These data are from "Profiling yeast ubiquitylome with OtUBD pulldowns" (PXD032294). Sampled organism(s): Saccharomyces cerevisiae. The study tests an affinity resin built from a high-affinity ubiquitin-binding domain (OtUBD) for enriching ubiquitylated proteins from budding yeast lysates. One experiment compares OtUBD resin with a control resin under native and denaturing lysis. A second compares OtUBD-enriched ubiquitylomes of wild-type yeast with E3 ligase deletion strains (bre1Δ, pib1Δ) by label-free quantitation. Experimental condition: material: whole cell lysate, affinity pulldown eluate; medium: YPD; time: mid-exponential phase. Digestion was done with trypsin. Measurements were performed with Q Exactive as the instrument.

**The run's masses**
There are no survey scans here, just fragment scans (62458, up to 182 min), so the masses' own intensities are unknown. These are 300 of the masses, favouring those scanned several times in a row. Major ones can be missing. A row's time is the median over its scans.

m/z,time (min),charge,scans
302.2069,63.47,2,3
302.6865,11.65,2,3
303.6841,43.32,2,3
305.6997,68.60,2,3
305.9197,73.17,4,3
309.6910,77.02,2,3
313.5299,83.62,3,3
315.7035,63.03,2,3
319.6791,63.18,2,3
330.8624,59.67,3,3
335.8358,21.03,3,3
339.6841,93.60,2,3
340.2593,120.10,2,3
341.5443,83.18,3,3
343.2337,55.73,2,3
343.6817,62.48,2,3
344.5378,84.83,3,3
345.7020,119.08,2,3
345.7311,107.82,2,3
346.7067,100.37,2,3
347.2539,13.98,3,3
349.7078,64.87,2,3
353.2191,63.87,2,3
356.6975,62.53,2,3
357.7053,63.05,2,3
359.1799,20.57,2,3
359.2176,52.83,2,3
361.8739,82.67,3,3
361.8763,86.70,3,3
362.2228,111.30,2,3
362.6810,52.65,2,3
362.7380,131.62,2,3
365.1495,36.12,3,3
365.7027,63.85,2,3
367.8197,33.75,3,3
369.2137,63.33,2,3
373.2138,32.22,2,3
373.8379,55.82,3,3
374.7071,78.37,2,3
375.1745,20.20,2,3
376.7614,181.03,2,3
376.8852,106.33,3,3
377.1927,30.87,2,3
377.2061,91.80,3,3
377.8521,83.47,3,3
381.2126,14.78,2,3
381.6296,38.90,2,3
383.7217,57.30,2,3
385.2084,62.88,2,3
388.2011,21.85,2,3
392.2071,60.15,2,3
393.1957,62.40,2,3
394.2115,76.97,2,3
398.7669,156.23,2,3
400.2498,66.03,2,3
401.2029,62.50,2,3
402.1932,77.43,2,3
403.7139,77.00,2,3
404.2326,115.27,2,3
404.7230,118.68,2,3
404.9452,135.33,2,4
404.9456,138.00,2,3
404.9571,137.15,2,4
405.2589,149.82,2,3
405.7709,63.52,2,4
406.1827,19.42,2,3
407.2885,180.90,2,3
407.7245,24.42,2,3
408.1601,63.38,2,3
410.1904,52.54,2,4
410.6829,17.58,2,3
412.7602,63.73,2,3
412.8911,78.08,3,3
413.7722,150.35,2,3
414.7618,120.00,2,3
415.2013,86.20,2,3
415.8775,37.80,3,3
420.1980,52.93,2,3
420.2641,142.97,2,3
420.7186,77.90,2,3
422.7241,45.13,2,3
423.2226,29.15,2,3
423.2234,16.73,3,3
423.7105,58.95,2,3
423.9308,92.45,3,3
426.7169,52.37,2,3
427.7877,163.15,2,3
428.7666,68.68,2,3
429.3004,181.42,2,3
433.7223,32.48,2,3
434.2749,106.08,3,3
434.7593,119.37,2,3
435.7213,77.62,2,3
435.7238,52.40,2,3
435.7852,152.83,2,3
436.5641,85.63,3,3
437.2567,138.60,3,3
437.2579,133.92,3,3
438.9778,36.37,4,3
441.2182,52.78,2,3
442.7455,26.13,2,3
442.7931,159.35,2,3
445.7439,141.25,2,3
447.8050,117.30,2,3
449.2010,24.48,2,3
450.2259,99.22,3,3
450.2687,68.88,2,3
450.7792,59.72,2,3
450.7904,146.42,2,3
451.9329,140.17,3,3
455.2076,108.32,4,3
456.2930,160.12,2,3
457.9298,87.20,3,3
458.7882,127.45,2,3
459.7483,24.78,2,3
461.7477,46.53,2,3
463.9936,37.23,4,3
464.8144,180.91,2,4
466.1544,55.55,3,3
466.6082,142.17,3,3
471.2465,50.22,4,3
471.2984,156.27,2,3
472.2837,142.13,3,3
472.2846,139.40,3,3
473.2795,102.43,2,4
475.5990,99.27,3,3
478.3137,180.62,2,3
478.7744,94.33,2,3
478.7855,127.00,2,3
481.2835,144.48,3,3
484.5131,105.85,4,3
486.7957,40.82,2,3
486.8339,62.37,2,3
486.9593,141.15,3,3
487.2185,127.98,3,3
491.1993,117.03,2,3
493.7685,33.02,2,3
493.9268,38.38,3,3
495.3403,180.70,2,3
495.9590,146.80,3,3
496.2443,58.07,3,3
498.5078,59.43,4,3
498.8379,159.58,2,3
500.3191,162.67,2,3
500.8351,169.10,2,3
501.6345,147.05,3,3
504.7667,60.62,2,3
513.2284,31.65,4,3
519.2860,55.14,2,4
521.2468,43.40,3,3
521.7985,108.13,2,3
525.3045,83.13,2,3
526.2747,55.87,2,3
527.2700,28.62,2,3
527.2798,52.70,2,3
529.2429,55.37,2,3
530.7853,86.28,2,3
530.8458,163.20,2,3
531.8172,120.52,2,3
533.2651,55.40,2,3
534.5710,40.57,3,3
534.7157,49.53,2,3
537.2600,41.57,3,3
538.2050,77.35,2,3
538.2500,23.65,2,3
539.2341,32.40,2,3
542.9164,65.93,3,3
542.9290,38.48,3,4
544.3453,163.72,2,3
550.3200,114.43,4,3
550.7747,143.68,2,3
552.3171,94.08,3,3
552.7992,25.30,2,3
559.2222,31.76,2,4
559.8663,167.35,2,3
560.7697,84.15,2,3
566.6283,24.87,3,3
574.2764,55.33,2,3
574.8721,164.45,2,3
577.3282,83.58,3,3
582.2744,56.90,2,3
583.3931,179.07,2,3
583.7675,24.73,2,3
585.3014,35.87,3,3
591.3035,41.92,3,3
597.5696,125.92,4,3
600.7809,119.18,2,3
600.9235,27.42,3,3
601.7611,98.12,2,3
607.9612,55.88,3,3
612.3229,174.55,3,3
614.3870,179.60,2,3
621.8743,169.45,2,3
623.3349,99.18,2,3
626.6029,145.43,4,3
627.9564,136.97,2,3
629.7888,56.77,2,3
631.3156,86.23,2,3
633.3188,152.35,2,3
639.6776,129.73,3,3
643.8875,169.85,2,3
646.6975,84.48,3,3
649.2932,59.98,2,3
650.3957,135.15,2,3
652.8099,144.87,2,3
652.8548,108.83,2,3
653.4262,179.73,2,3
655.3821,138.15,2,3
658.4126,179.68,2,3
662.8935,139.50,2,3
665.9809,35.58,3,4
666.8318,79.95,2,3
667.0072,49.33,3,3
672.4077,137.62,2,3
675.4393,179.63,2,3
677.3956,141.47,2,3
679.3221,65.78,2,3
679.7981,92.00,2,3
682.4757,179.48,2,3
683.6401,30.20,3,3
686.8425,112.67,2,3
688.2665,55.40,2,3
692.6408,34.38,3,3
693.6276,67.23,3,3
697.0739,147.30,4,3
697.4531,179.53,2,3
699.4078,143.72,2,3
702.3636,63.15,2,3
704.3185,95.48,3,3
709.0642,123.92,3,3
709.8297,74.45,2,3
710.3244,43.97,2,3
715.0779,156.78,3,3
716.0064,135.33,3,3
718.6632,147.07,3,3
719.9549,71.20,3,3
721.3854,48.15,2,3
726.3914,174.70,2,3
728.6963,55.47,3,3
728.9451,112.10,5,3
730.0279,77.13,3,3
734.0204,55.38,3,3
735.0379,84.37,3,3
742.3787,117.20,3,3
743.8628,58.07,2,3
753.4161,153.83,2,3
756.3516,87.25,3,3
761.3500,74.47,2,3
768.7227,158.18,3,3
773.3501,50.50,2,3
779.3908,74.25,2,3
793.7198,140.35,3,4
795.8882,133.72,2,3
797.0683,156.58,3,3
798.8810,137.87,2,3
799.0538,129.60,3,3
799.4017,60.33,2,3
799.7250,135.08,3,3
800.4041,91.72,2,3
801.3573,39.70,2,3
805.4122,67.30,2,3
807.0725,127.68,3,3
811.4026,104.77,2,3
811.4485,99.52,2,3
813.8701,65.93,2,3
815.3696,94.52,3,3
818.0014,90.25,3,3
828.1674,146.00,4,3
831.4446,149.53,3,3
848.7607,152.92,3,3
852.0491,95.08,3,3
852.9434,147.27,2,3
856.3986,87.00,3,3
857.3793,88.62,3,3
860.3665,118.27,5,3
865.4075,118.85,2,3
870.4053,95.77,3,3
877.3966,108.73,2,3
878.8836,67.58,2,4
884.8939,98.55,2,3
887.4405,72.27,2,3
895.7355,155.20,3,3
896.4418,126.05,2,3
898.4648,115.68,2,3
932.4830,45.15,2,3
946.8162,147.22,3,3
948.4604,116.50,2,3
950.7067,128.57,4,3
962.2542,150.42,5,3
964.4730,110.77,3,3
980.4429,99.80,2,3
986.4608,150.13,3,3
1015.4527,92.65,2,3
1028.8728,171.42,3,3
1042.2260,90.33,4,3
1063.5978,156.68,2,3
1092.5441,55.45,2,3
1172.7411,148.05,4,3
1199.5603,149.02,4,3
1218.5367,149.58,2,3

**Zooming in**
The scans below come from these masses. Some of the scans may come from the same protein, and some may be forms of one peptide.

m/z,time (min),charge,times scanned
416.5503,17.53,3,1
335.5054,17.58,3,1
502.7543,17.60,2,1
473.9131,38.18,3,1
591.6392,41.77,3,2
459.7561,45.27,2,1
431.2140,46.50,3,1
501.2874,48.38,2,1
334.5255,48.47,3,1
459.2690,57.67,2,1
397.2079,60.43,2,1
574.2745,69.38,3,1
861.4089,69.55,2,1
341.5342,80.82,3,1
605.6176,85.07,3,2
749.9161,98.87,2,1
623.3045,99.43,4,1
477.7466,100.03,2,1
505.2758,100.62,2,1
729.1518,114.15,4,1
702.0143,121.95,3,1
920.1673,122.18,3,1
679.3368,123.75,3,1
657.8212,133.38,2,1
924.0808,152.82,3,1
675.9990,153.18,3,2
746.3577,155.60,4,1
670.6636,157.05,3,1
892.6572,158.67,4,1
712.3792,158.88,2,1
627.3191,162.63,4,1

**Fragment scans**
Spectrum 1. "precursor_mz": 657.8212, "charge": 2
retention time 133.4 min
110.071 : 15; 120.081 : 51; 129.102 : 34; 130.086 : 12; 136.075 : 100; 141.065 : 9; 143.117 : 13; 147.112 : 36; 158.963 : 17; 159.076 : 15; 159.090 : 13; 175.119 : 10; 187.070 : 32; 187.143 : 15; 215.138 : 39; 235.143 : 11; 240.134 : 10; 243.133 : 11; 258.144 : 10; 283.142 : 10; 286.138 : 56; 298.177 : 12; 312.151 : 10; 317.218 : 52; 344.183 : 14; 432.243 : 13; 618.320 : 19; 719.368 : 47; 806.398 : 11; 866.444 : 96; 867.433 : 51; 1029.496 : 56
Leading candidate: ADVYFTWDGIK (0.99)
Fragment annotation:
imm. F	120.081
y1-H2O	129.102
y1-NH3	130.086
imm. Y	136.075
y1	147.112
a2	159.076
imm. W	159.090
b2	187.070
a3	258.144
b3	286.138
y3	317.218
y4	432.243
y5	618.320
y6	719.368
y7	866.444
y8	1029.496

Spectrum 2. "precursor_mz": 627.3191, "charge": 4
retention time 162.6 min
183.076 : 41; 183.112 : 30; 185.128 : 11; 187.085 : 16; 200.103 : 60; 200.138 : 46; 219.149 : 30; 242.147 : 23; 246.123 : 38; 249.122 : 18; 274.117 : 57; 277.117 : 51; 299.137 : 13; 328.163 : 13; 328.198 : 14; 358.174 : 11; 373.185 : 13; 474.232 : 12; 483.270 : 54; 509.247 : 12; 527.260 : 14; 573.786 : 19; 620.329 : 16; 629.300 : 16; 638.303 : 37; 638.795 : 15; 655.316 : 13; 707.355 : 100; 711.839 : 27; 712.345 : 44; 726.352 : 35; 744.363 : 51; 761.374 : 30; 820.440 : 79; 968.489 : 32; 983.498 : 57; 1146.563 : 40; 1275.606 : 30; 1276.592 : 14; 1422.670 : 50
Leading candidate: AQSWVTAIQVFEYYISHHQAK (0.99)
Fragment annotation:
b2-NH3	183.076
internal-AI	185.128
b2	200.103
y2-H2O	200.138
internal-IQ	242.147
internal-SW-CO	246.123
internal-FE-CO	249.122
internal-SW	274.117
internal-FE	277.117
y3-H2O	328.198
internal-SWV	373.185
internal-SWVT	474.232
y4	483.270
y9++	573.786
y5	620.329
y10-H2O++	629.300
y10++	638.303
b6-H2O	655.316
y6	707.355
y11++	711.839
y11++ iso1	712.345
b7-H2O	726.352
b7	744.363
y12++	761.374
y7	820.440
b9-NH3	968.489
y8	983.498
y9	1146.563
y10	1275.606
y11	1422.670

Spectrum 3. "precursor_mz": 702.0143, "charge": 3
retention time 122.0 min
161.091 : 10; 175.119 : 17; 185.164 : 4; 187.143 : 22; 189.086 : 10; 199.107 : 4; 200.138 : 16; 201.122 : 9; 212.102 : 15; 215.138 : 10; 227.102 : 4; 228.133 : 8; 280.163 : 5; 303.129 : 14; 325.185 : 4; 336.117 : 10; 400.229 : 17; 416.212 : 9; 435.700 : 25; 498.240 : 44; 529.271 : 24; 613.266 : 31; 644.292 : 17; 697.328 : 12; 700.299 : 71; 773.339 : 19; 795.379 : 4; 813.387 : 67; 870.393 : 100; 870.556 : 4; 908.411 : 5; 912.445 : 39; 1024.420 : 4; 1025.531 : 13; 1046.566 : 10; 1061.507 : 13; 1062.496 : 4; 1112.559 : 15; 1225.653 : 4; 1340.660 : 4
Leading candidate: TSNLQGYDLSLVLSN(+0.98)GHER (0.99)
Fragment annotation:
a2	161.091
y1	175.119
b2	189.086
internal-NL-CO	200.138
internal-LS	201.122
internal-NL	228.133
b3	303.129
internal-GYD	336.117
b4	416.212
y4	498.240
y5	613.266
y6	700.299
y7-H2O	795.379
y7	813.387
y8	912.445
y9	1025.531
y10	1112.559
y11	1225.653
y12	1340.660

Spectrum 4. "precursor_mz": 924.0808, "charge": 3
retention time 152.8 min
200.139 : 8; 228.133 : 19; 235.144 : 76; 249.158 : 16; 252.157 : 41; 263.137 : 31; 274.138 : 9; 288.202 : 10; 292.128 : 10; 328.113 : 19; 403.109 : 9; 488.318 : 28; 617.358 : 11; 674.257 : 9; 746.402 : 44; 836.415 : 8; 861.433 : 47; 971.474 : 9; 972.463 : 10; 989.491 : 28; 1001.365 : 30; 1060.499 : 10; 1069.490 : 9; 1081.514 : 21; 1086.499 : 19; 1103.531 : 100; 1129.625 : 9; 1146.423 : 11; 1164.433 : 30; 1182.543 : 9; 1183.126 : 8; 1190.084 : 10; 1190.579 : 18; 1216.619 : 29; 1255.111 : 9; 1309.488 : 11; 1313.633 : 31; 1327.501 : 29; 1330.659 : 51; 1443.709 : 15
Leading candidate: TGLN(+0.98)GDDPDDYYLNLNQDEESLLR (0.85)
Fragment annotation:
internal-LN-CO	200.139
internal-LN	228.133
y2	288.202
internal-DDP	328.113
internal-N(+0.98)GDD	403.109
y4	488.318
y5	617.358
b7	674.257
y6	746.402
y7	861.433
y8-H2O	971.474
y8-NH3	972.463
y8	989.491
b10	1001.365
y9-NH3	1086.499
y9	1103.531
b11-H2O	1146.423
b11	1164.433
y10	1216.619
b12-H2O	1309.488
y11-NH3	1313.633
b12	1327.501
y11	1330.659

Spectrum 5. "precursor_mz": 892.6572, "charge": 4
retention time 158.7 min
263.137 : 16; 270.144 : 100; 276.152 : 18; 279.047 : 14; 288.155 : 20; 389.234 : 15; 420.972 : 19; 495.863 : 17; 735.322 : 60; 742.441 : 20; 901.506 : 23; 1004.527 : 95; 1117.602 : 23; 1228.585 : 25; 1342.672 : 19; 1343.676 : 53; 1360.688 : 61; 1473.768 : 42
Leading candidate: STVYYFNHNDM(+15.99)NSLEC(+45.99)LLNELTEQEKLEK picked at isotope +1 (0.55); alternatively STVYYFNHN(+0.98)DM(+15.99)NSLEC(+45.99)LLNELTEQEKLEK (0.10); alternatively STVYYFNHNDM(+15.99)N(+0.98)SLEC(+45.99)LLNELTEQEKLEK (0.10); alternatively STVYYFN(+0.98)HNDM(+15.99)NSLEC(+45.99)LLNELTEQEKLEK (0.10)
Deamidation and a 13C precursor both add about 1 Da.
Fragment annotation (best match):
internal-VY	263.137
b3-H2O	270.144
y2	276.152
internal-EC(+45.99)	279.047
b3	288.155
y3	389.234
y8	1004.527
y9	1117.602
y11-H2O	1342.672
y11-NH3	1343.676
y11	1360.688
y12	1473.768

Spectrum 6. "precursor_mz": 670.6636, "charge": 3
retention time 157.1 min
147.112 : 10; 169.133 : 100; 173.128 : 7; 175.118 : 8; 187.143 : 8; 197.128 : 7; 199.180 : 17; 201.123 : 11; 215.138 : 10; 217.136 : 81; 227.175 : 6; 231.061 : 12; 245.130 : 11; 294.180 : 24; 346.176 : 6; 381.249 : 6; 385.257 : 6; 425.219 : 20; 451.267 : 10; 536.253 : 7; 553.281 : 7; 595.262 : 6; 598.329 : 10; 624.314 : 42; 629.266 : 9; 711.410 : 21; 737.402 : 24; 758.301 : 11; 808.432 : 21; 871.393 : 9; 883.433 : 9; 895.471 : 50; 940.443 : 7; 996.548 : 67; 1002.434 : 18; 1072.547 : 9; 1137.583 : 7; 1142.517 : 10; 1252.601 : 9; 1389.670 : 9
Leading candidate: IMTFQHDEISAIAQMFK (0.99)
Fragment annotation:
y1	147.112
internal-IS-CO	173.128
internal-IS	201.123
a2	217.136
b2	245.130
y2	294.180
b3	346.176
y3	425.219
y4-NH3	536.253
y4	553.281
y5	624.314
y6	737.402
y7	808.432
y15++	883.433
y8	895.471
y16-NH3++	940.443
b8	1002.434
y10	1137.583
y11	1252.601
y12	1389.670

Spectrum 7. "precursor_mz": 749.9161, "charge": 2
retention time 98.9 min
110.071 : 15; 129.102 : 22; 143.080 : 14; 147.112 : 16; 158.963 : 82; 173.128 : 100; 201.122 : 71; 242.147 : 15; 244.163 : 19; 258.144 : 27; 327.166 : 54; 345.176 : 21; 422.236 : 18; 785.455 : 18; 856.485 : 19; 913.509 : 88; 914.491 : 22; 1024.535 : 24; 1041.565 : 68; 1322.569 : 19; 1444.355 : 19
Leading candidate: SIGSIQGALQATQPK (0.99)
Fragment annotation:
y1-H2O	129.102
y1	147.112
a2	173.128
b2	201.122
internal-IQ	242.147
y2	244.163
b3	258.144
b4-H2O	327.166
b4	345.176
y7	785.455
y8	856.485
y9	913.509
y10-NH3	1024.535
y10	1041.565

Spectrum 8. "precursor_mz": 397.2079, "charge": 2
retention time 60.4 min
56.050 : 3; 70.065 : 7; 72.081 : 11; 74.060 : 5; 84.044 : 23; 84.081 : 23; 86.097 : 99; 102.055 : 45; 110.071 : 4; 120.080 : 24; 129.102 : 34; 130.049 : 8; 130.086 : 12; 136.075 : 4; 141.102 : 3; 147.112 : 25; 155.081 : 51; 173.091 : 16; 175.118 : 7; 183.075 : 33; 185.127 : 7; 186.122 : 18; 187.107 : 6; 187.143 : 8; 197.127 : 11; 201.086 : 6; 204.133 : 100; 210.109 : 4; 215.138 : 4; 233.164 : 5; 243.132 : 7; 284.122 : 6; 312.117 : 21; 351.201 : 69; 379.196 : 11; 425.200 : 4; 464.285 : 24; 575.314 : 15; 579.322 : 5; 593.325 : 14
Leading candidate: EAELFGK (0.99)
Fragment annotation:
imm. E-H2O	84.044
imm. K-NH3	84.081
imm. L/I	86.097
a1	102.055
imm. F	120.080
y1-H2O	129.102
y1-NH3	130.086
y1	147.112
a2	173.091
b2-H2O	183.075
y2-H2O	186.122
y2-NH3	187.107
b2	201.086
y2	204.133
internal-EL-CO	215.138
internal-EL	243.132
b3-H2O	312.117
y3	351.201
b4-H2O	425.200
y4	464.285
y5-H2O	575.314
y5	593.325

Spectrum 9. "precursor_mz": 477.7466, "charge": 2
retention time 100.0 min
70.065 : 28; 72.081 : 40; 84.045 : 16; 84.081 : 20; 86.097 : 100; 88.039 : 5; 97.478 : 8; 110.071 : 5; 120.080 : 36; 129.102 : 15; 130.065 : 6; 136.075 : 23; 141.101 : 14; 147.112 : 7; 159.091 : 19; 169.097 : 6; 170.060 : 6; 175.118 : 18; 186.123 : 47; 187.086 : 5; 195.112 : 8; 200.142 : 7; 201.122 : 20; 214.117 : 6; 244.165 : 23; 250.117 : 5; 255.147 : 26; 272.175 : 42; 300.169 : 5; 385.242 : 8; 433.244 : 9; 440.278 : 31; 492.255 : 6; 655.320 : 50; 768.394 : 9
Leading candidate: WIYVMSR (0.98)
Fragment annotation:
imm. V	72.081
imm. L/I	86.097
imm. Y	136.075
imm. W	159.091
y1	175.118
a2	272.175
b2	300.169
y4	492.255
y5	655.320

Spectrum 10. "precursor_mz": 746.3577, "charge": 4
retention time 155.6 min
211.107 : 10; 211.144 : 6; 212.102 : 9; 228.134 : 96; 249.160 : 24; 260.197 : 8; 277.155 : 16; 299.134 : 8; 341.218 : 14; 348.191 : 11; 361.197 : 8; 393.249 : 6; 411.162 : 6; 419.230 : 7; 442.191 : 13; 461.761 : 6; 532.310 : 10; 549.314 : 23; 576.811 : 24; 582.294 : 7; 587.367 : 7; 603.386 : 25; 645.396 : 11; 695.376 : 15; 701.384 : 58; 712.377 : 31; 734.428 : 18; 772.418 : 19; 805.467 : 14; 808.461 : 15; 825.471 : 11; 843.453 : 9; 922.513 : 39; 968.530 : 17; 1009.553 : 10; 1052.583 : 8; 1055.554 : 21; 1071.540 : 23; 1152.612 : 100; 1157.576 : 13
Leading candidate: DLSHM(+15.99)VGHFQTMFTNPNSPLYGAVFR (0.30); alternatively DLSHMVGHFQTM(+15.99)FTNPNSPLYGAVFR (0.30)
These differ only in where the modification sits.
Fragment annotation (best match):
b2-H2O	211.107
y8++	461.761
y5	549.314
y6	712.377
y8	922.513
y9	1009.553

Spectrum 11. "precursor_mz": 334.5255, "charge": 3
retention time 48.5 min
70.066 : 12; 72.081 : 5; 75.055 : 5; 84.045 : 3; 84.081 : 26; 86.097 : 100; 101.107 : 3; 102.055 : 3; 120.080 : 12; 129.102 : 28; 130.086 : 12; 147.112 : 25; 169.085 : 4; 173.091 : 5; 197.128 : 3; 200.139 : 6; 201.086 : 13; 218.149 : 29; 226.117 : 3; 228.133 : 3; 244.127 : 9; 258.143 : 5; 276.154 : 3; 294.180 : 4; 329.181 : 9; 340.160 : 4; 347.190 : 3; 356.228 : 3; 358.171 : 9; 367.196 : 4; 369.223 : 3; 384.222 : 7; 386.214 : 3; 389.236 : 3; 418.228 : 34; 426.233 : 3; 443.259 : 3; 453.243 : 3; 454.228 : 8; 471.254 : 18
Leading candidate: DKNLLAEAK (0.99)
Fragment annotation:
imm. E-H2O	84.045
imm. K-NH3	84.081
imm. L/I	86.097
imm. K	101.107
imm. E	102.055
y1-H2O	129.102
y1-NH3	130.086
y1	147.112
internal-AE-CO	173.091
y2-H2O	200.139
internal-AE	201.086
y2	218.149
b2-H2O	226.117
internal-NL	228.133
b2	244.127
y3-H2O	329.181
b3-H2O	340.160
y3	347.190
internal-KNL	356.228
b3	358.171
y4	418.228
a4	443.259
b4-H2O	453.243
b4-NH3	454.228
b4	471.254

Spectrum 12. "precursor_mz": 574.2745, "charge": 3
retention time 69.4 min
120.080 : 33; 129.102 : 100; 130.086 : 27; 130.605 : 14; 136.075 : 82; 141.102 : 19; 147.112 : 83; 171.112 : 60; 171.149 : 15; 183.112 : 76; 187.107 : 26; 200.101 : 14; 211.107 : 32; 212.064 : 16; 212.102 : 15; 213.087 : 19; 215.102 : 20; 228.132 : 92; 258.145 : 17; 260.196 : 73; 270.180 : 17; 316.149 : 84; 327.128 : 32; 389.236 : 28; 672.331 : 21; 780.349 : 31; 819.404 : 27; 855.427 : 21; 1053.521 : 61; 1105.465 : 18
Leading candidate: LNNPDNPHFYYAQK (0.90)
Fragment annotation:
imm. F	120.080
y1-H2O	129.102
y1-NH3	130.086
imm. Y	136.075
y1	147.112
internal-AQ	200.101
b2-NH3	211.107
internal-NP	212.102
internal-PD	213.087
b2	228.132
y2-NH3	258.145
internal-NPD	327.128
y5	672.331
y6	819.404
y8	1053.521

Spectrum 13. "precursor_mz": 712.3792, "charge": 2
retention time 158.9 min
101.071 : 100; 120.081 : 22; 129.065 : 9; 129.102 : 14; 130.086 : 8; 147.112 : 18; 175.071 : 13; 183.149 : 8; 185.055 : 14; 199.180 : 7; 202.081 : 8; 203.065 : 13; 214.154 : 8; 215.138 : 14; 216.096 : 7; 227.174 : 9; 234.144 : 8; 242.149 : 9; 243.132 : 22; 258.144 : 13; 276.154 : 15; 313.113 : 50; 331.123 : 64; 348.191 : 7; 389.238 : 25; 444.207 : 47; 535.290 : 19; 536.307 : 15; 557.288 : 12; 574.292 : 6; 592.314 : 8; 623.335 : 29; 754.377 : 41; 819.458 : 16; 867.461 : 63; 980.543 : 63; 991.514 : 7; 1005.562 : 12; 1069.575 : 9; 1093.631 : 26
Leading candidate: DSQIILMSFLEK (0.99)
Fragment annotation:
imm. Q	101.071
imm. F	120.081
y1-H2O	129.102
y1-NH3	130.086
y1	147.112
a2	175.071
b2-H2O	185.055
internal-II-CO	199.180
b2	203.065
internal-QI-CO	214.154
internal-LE-CO	215.138
internal-SQ	216.096
internal-II	227.174
internal-QI	242.149
internal-LE	243.132
y2-H2O	258.144
y2	276.154
b3-H2O	313.113
b3	331.123
internal-SFL	348.191
y3	389.238
b4	444.207
y4	536.307
b5	557.288
y5	623.335
y6	754.377
y7	867.461
y8	980.543
y9	1093.631

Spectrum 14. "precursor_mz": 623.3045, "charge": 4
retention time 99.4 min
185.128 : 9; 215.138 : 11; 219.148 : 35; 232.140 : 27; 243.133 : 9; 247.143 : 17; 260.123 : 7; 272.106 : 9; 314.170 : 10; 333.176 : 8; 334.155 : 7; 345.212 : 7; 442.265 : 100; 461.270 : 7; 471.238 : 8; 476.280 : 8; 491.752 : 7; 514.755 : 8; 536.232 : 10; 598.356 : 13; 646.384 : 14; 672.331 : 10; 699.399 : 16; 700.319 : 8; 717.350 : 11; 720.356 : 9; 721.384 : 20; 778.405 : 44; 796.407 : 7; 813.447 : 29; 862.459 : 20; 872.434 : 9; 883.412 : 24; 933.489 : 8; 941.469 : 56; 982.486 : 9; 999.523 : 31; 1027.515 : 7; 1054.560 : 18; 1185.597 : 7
Leading candidate: IAYKEDYYTGTMIYGPYKGEK (0.99)
Fragment annotation:
b2	185.128
internal-TGT	260.123
y3	333.176
y4	461.270
y8++	471.238
b4	476.280
internal-YKED	536.232
y12++	672.331
b6	720.356
y6	721.384
y7	778.405
b7	883.412
y8	941.469
y9	1054.560
y10	1185.597
Apparently also in the isolation window: VFWNTGVPPTK (2+, m/z 623.33): b2 247.143, y3 345.212, y4 442.265, y6 598.356, y7 699.399, y8 813.447, y9 999.523

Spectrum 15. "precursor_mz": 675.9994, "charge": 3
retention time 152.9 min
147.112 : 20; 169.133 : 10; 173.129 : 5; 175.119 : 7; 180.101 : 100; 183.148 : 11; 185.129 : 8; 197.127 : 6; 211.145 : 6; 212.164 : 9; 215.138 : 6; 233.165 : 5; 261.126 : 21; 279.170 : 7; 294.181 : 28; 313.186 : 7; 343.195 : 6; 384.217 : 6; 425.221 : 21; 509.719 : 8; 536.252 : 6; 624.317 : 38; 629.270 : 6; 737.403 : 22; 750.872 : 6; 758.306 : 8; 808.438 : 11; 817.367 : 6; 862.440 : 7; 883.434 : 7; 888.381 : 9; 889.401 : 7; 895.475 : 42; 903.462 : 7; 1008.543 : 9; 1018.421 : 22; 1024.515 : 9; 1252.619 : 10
Against scan 6, the neutral mass is about 16.01 Da heavier. The peaks in common include that scan's y2, y3, y5, y6, y7, y8, y11 and y15++. Shifted by that mass: scan 6's b8 to 1018.421.
Leading candidate: IM(+15.99)TFQHDEISAIAQMFK (0.99)
Fragment annotation:
y1	147.112
internal-AI	185.129
b2-CH4SO	197.127
b2	261.126
y2	294.181
internal-IAQ	313.186
internal-SAIA	343.195
y3	425.221
b8++	509.719
y4-NH3	536.252
y5	624.317
y6	737.403
y13-NH3++	750.872
y7	808.438
y15++	883.434
b7	889.401
y8	895.475
y9	1008.543
b8	1018.421
y11	1252.619

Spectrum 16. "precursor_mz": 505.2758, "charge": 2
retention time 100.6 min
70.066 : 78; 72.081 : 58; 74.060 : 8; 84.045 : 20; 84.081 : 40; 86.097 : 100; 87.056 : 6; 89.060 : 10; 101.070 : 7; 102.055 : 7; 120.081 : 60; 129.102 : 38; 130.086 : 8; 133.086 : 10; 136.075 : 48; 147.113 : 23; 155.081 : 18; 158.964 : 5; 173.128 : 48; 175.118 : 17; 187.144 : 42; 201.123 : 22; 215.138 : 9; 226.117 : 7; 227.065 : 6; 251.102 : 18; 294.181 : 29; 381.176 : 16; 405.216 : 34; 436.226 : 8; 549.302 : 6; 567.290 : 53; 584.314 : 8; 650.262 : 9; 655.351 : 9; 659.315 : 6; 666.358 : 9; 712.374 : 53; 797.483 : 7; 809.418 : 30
Leading candidate: SLPGAYFVR (0.98)
Fragment annotation:
imm. P	70.066
imm. V	72.081
imm. L/I	86.097
imm. F	120.081
imm. Y	136.075
internal-PG	155.081
a2	173.128
y1	175.118
b2	201.123
internal-PGA	226.117
y7++	405.216
y4-NH3	567.290
y4	584.314
y5	655.351
y6	712.374
y7	809.418

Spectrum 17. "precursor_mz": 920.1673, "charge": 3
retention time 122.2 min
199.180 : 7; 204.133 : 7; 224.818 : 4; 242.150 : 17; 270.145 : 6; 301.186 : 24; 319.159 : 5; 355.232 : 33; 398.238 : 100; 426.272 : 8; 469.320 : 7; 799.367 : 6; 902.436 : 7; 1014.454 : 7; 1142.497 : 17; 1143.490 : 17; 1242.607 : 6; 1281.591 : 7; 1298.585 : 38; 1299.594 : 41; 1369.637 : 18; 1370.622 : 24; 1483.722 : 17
Leading candidate: KPGTVGQPQGVTVVILDDNDNVLPPGK picked at isotope +1 (0.55)
Fragment annotation:
y2	204.133
b5++	242.150
y3	301.186
y4	398.238

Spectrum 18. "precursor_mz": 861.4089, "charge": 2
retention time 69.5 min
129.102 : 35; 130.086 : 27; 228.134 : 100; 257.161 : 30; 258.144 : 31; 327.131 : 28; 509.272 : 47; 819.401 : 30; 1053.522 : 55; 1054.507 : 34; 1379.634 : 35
Leading candidate: LNNPDNPHFYYAQK picked at isotope +1 (0.90)
Fragment annotation:
y1-H2O	129.102
y1-NH3	130.086
b2	228.134
y2-H2O	257.161
y2-NH3	258.144
internal-NPD	327.131
y4	509.272
y6	819.401
y8	1053.522
y11	1379.634

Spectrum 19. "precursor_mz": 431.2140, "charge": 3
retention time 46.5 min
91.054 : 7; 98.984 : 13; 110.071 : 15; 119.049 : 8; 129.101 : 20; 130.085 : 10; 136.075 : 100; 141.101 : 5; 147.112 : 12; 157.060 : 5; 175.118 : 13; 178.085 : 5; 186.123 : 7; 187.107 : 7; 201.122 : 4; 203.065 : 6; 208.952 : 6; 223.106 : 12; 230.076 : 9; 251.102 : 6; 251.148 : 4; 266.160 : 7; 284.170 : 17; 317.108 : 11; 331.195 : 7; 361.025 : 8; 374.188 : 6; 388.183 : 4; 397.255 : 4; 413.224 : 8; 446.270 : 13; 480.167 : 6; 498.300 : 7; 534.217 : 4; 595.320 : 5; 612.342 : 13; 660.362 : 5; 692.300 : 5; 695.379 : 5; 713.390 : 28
Leading candidate: YSDNVTNTLHK (0.99)
Fragment annotation:
imm. H	110.071
y1-H2O	129.101
y1-NH3	130.085
imm. Y	136.075
y1	147.112
internal-VT	201.122
internal-SD	203.065
a2	223.106
internal-DN	230.076
b2	251.102
internal-LH	251.148
y2-H2O	266.160
y2	284.170
internal-SDN	317.108
y3	397.255
b4	480.167
y4	498.300
y5-NH3	595.320
y5	612.342
y6-H2O	695.379
y6	713.390

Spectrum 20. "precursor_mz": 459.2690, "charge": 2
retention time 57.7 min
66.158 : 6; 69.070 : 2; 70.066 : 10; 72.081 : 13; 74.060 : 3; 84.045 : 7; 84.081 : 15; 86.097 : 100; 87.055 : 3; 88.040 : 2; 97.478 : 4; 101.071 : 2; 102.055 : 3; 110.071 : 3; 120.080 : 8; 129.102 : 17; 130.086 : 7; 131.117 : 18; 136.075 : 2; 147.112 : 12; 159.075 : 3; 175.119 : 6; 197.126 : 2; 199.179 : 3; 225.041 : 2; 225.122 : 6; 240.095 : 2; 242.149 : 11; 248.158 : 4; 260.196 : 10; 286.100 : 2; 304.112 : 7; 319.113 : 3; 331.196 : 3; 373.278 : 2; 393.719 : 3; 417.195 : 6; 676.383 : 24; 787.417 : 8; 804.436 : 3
Leading candidate: LQSSEILK (0.99)
Fragment annotation:
imm. E-H2O	84.045
imm. K-NH3	84.081
imm. L/I	86.097
imm. Q	101.071
imm. E	102.055
y1-H2O	129.102
y1-NH3	130.086
y1	147.112
b2-NH3	225.122
b2	242.149
y2	260.196
internal-SSE-H2O	286.100
internal-SSE	304.112
y3	373.278
y7-H2O++	393.719
internal-SSEI	417.195
y6	676.383
y7-NH3	787.417
y7	804.436

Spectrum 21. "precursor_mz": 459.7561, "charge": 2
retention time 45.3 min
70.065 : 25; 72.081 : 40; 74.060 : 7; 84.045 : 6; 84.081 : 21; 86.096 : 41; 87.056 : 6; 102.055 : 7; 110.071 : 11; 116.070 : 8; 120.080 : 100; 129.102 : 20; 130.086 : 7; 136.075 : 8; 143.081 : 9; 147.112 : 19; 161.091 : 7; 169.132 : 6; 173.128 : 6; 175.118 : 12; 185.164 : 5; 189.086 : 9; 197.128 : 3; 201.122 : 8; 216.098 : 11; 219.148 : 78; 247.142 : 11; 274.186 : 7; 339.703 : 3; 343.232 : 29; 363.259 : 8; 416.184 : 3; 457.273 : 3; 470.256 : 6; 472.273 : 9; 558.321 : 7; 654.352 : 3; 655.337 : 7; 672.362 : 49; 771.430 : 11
Leading candidate: FVNTNPVK (0.99)
Fragment annotation:
imm. P	70.065
imm. V	72.081
imm. T	74.060
imm. K-NH3	84.081
imm. N	87.056
imm. F	120.080
y1-H2O	129.102
y1-NH3	130.086
y1	147.112
internal-PV-CO	169.132
internal-PV	197.128
internal-NT	216.098
a2	219.148
b2	247.142
y3	343.232
y4	457.273
y5	558.321
y6-H2O	654.352
y6-NH3	655.337
y6	672.362
y7	771.430

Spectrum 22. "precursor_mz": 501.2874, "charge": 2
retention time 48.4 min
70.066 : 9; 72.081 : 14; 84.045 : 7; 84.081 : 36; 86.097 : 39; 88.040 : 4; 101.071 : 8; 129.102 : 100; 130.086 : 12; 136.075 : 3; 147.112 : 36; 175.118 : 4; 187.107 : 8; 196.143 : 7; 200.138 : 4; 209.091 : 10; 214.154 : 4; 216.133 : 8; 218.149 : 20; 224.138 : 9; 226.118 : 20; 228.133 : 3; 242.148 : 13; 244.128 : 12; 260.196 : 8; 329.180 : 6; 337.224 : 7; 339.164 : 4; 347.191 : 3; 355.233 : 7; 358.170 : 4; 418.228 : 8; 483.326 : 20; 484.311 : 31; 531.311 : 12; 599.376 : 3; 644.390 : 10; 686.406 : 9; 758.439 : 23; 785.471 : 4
Same neutral mass as scan 11, at another charge and at about the same time. Recurring here: that scan's b2, b3, y1, y2, y3 and y4.
Leading candidate: DKNLLAEAK (0.90)
Fragment annotation:
imm. E-H2O	84.045
imm. K-NH3	84.081
imm. L/I	86.097
a1	88.040
y1-H2O	129.102
y1-NH3	130.086
y1	147.112
y2-H2O	200.138
a2	216.133
y2	218.149
b2-H2O	226.118
b2	244.128
y3-H2O	329.180
y3	347.191
b3	358.170
y4	418.228
y5	531.311
y6	644.390
y7	758.439

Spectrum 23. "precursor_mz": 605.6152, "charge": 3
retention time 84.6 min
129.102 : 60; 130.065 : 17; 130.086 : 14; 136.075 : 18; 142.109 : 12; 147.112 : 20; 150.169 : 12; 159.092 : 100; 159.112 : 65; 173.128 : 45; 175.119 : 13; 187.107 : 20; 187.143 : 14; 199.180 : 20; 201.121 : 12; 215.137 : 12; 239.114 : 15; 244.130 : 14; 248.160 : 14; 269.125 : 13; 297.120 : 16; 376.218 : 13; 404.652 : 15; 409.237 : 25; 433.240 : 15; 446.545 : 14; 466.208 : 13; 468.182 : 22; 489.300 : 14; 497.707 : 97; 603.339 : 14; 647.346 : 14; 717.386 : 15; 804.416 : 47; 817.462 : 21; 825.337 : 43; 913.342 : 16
Leading candidate: HTNDIEDWSNNIQTK (0.99)
Fragment annotation:
y1-H2O	129.102
y1-NH3	130.086
y1	147.112
imm. W	159.092
b2	239.114
y2	248.160
y3	376.218
b4	468.182
y4	489.300
y5	603.339
y6	717.386
y7	804.416
b7	825.337

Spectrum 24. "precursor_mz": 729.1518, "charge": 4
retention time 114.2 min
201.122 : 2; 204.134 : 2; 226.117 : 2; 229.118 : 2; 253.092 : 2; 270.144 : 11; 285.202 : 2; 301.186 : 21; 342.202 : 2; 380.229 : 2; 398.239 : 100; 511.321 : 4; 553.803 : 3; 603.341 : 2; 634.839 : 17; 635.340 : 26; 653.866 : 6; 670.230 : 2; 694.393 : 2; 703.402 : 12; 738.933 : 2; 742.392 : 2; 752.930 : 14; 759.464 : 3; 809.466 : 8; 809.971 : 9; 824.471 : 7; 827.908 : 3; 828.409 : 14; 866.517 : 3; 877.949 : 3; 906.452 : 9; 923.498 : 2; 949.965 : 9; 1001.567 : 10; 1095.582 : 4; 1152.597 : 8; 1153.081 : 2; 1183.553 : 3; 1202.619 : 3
Leading candidate: RKPGTVGQPQGVTVVILDDNDNVLPPGK (0.99)
Fragment annotation:
internal-TV	201.122
y2	204.134
internal-QP	226.117
internal-LD	229.118
b2	285.202
y3	301.186
internal-ILD	342.202
y4-H2O	380.229
y4	398.239
y5	511.321
b11++	553.803
b12++	603.341
b13++	653.866
b14-H2O++	694.393
b14++	703.402
b15++	752.930
b16++	809.466
b16++ iso1	809.971
b8	824.471
b21++	1095.582
b22++	1152.597
y11	1183.553

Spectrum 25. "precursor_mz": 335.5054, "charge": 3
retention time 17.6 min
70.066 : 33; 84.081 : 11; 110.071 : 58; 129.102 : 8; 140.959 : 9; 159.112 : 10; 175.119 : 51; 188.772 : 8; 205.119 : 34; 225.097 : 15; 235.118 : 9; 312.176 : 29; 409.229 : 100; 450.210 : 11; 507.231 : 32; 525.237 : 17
Leading candidate: HSVGSGAPHR (0.99)
Fragment annotation:
imm. P	70.066
imm. H	110.071
y1	175.119
y3++	205.119
b2	225.097
internal-PH	235.118
y2	312.176
y3	409.229
b5-H2O	450.210
b6-H2O	507.231
b6	525.237

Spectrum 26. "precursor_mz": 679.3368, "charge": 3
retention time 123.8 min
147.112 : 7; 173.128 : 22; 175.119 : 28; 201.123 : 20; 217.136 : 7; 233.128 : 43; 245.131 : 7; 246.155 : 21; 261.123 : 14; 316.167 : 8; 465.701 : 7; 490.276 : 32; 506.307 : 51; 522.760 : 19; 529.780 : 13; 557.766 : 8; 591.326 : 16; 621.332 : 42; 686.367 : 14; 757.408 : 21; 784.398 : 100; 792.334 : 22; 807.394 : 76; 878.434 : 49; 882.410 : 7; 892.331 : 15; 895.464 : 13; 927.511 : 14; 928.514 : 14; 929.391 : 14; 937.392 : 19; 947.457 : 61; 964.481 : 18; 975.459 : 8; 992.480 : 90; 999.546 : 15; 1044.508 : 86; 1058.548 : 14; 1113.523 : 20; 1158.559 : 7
Leading candidate: RSFVTTDANPYYDAFIR (0.99)
Fragment annotation:
internal-VT-CO	173.128
y1	175.119
internal-VT	201.123
internal-PY-CO	233.128
internal-PY	261.123
b4	490.276
y4	506.307
y8++	522.760
b5	591.326
y5	621.332
y6	784.398
b7	807.394
b8	878.434
y7	947.457
a9	964.481
b9-NH3	975.459
b9	992.480
y8	1044.508
y9	1158.559

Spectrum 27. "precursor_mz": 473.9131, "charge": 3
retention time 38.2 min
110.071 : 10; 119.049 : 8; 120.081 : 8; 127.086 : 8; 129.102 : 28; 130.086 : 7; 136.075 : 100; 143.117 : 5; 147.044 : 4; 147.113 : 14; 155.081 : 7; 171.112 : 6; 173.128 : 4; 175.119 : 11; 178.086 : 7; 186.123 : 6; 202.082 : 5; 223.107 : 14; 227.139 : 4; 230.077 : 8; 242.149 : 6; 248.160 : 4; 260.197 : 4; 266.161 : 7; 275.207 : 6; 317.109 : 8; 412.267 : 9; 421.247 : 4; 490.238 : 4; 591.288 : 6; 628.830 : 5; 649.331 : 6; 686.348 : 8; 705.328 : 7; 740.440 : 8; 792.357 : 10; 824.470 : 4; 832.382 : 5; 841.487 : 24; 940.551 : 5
Relative to scan 19, this peptide measures about 128.10 Da heavier. Shared peaks include scan 19's y1. Moved by the same mass: scan 19's y2 to 412.267 (y3 here), y5 to 740.440 (y6 here), y6 to 841.487 (y7 here).
Leading candidate: YSDNVTNTLHKK (0.99)
Fragment annotation:
imm. H	110.071
y1-H2O	129.102
y1-NH3	130.086
imm. Y	136.075
y1	147.113
internal-DN-CO	202.082
a2	223.107
internal-DN	230.077
internal-HK	266.161
y2	275.207
internal-SDN	317.109
y3	412.267
y7++	421.247
y11++	628.830
y6	740.440
y7	841.487
y8	940.551

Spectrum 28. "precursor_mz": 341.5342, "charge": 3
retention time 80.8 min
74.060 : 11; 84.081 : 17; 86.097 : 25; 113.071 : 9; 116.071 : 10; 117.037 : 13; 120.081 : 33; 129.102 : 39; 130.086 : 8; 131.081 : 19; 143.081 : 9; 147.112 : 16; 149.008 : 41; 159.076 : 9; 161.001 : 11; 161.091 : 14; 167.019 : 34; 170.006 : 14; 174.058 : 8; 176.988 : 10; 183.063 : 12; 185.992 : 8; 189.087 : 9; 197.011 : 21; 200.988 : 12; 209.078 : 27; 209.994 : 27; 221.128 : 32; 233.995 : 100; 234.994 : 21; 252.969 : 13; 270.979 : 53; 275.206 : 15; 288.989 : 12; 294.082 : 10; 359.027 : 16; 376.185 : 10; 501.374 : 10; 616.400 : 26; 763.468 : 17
Leading candidate: ASTFDLLKK (0.99)
Fragment annotation:
y1++	74.060
imm. K-NH3	84.081
imm. L/I	86.097
imm. F	120.081
y1-H2O	129.102
y1-NH3	130.086
a2	131.081
y1	147.112
b2	159.076
y2	275.206
internal-FDL	376.185
y4	501.374
y5	616.400
y6	763.468

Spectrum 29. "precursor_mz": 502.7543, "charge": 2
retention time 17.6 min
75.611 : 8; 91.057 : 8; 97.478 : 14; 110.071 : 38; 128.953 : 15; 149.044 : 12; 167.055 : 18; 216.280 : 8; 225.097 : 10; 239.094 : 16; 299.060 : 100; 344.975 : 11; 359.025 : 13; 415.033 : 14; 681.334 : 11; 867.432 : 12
Leading candidate: HSVGSGAPHR (0.90)
Fragment annotation:
imm. H	110.071
b2	225.097
y7	681.334
y9	867.432

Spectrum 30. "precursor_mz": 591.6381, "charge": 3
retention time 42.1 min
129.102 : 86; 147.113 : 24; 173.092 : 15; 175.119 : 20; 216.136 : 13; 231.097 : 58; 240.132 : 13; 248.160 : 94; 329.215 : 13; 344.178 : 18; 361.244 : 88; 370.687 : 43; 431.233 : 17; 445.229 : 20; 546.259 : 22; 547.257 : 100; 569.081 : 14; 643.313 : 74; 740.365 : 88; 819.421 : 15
Leading candidate: no confident match

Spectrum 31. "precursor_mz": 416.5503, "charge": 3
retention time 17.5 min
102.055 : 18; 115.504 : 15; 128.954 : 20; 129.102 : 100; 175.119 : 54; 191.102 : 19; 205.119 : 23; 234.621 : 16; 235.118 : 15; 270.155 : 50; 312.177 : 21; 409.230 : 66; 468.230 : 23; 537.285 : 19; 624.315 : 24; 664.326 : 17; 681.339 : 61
Compared with scan 25, the neutral mass is about 243.13 Da heavier. Shared peaks include that scan's y1, y2, y3 and y3++. Moved by the same mass: scan 25's b2 to 468.230 (b4 here).
Leading candidate: SRHSVGSGAPHR (0.99)
Fragment annotation:
y1	175.119
b3++	191.102
y3++	205.119
b4++	234.621
internal-PH	235.118
y2	312.177
y3	409.230
b4	468.230
y5	537.285
b6	624.315
y7	681.339

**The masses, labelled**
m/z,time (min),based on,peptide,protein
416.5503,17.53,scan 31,SRHSVGSGAPHR,CHS3
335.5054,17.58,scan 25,HSVGSGAPHR,CHS3
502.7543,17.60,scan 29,HSVGSGAPHR,CHS3
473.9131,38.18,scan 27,YSDNVTNTLHKK,CHS3
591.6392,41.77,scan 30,unlabelled,-
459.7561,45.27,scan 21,FVNTNPVK,PCS60
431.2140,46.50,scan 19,YSDNVTNTLHK,CHS3
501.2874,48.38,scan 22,DKNLLAEAK,CDC60
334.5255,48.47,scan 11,DKNLLAEAK,CDC60
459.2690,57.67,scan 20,LQSSEILK,PCS60
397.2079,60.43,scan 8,EAELFGK,CDC60
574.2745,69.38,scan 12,LNNPDNPHFYYAQK,CHS3
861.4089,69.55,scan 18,LNNPDNPHFYYAQK picked at isotope +1,CHS3
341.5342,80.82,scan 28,ASTFDLLKK,CHS3
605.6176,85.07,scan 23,HTNDIEDWSNNIQTK,CHS3
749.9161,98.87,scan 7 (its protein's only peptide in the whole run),SIGSIQGALQATQPK,SCS3 (rests on one peptide)
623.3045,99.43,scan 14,IAYKEDYYTGTMIYGPYKGEK,CDC60
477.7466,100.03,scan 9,WIYVMSR,YBR096W
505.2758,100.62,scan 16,SLPGAYFVR,YBR096W
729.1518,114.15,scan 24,RKPGTVGQPQGVTVVILDDNDNVLPPGK,PCS60
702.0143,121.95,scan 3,TSNLQGYDLSLVLSN(+0.98)GHER,CHS3
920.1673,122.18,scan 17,KPGTVGQPQGVTVVILDDNDNVLPPGK picked at isotope +1 (uncertain),"PCS60, if the peptide is right"
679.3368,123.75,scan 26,RSFVTTDANPYYDAFIR,CDC60
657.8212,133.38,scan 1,ADVYFTWDGIK,CHS3
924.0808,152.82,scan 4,TGLN(+0.98)GDDPDDYYLNLNQDEESLLR,CHS3
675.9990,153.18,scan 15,IM(+15.99)TFQHDEISAIAQMFK,MDM38
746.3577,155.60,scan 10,DLSHM(+15.99)VGHFQTMFTNPNSPLYGAVFR (only a guess),"PCS60, if the peptide is right"
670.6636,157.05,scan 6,IMTFQHDEISAIAQMFK,MDM38
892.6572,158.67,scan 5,STVYYFNHNDM(+15.99)NSLEC(+45.99)LLNELTEQEKLEK picked at isotope +1 (uncertain),LCB1
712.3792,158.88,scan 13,DSQIILMSFLEK,CHS3
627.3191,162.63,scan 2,AQSWVTAIQVFEYYISHHQAK,CHS3

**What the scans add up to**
- Scans 1, 2, 3, 4, 12, 13, 18, 19, 23, 25, 27, 28, 29 and 31: 12 peptides of Chitin synthase 3 (CHS3, P29465). These scans cover residues 2-37, 49-62, 360-370, 408-426, 497-511, 536-544, 788-799, 871-891 and 935-946 of its 1165 residues.
- Scans 8, 11, 14, 22 and 26: 4 peptides of Leucine--tRNA ligase, cytoplasmic (CDC60, P26637). These scans cover residues 120-126, 217-233, 472-480 and 482-502 of its 1090 residues.
- Scans 9 and 16: 2 peptides of Probable thioesterase YBR096W (YBR096W, P38256). These scans cover residues 21-29 and 148-154 of its 230 residues.
- Scans 20, 21 and 24: 3 peptides of Oxalate--CoA ligase (PCS60, P38137). These scans cover residues 122-129, 174-181 and 353-380 of its 543 residues. Scans 10 and 17 may belong here too.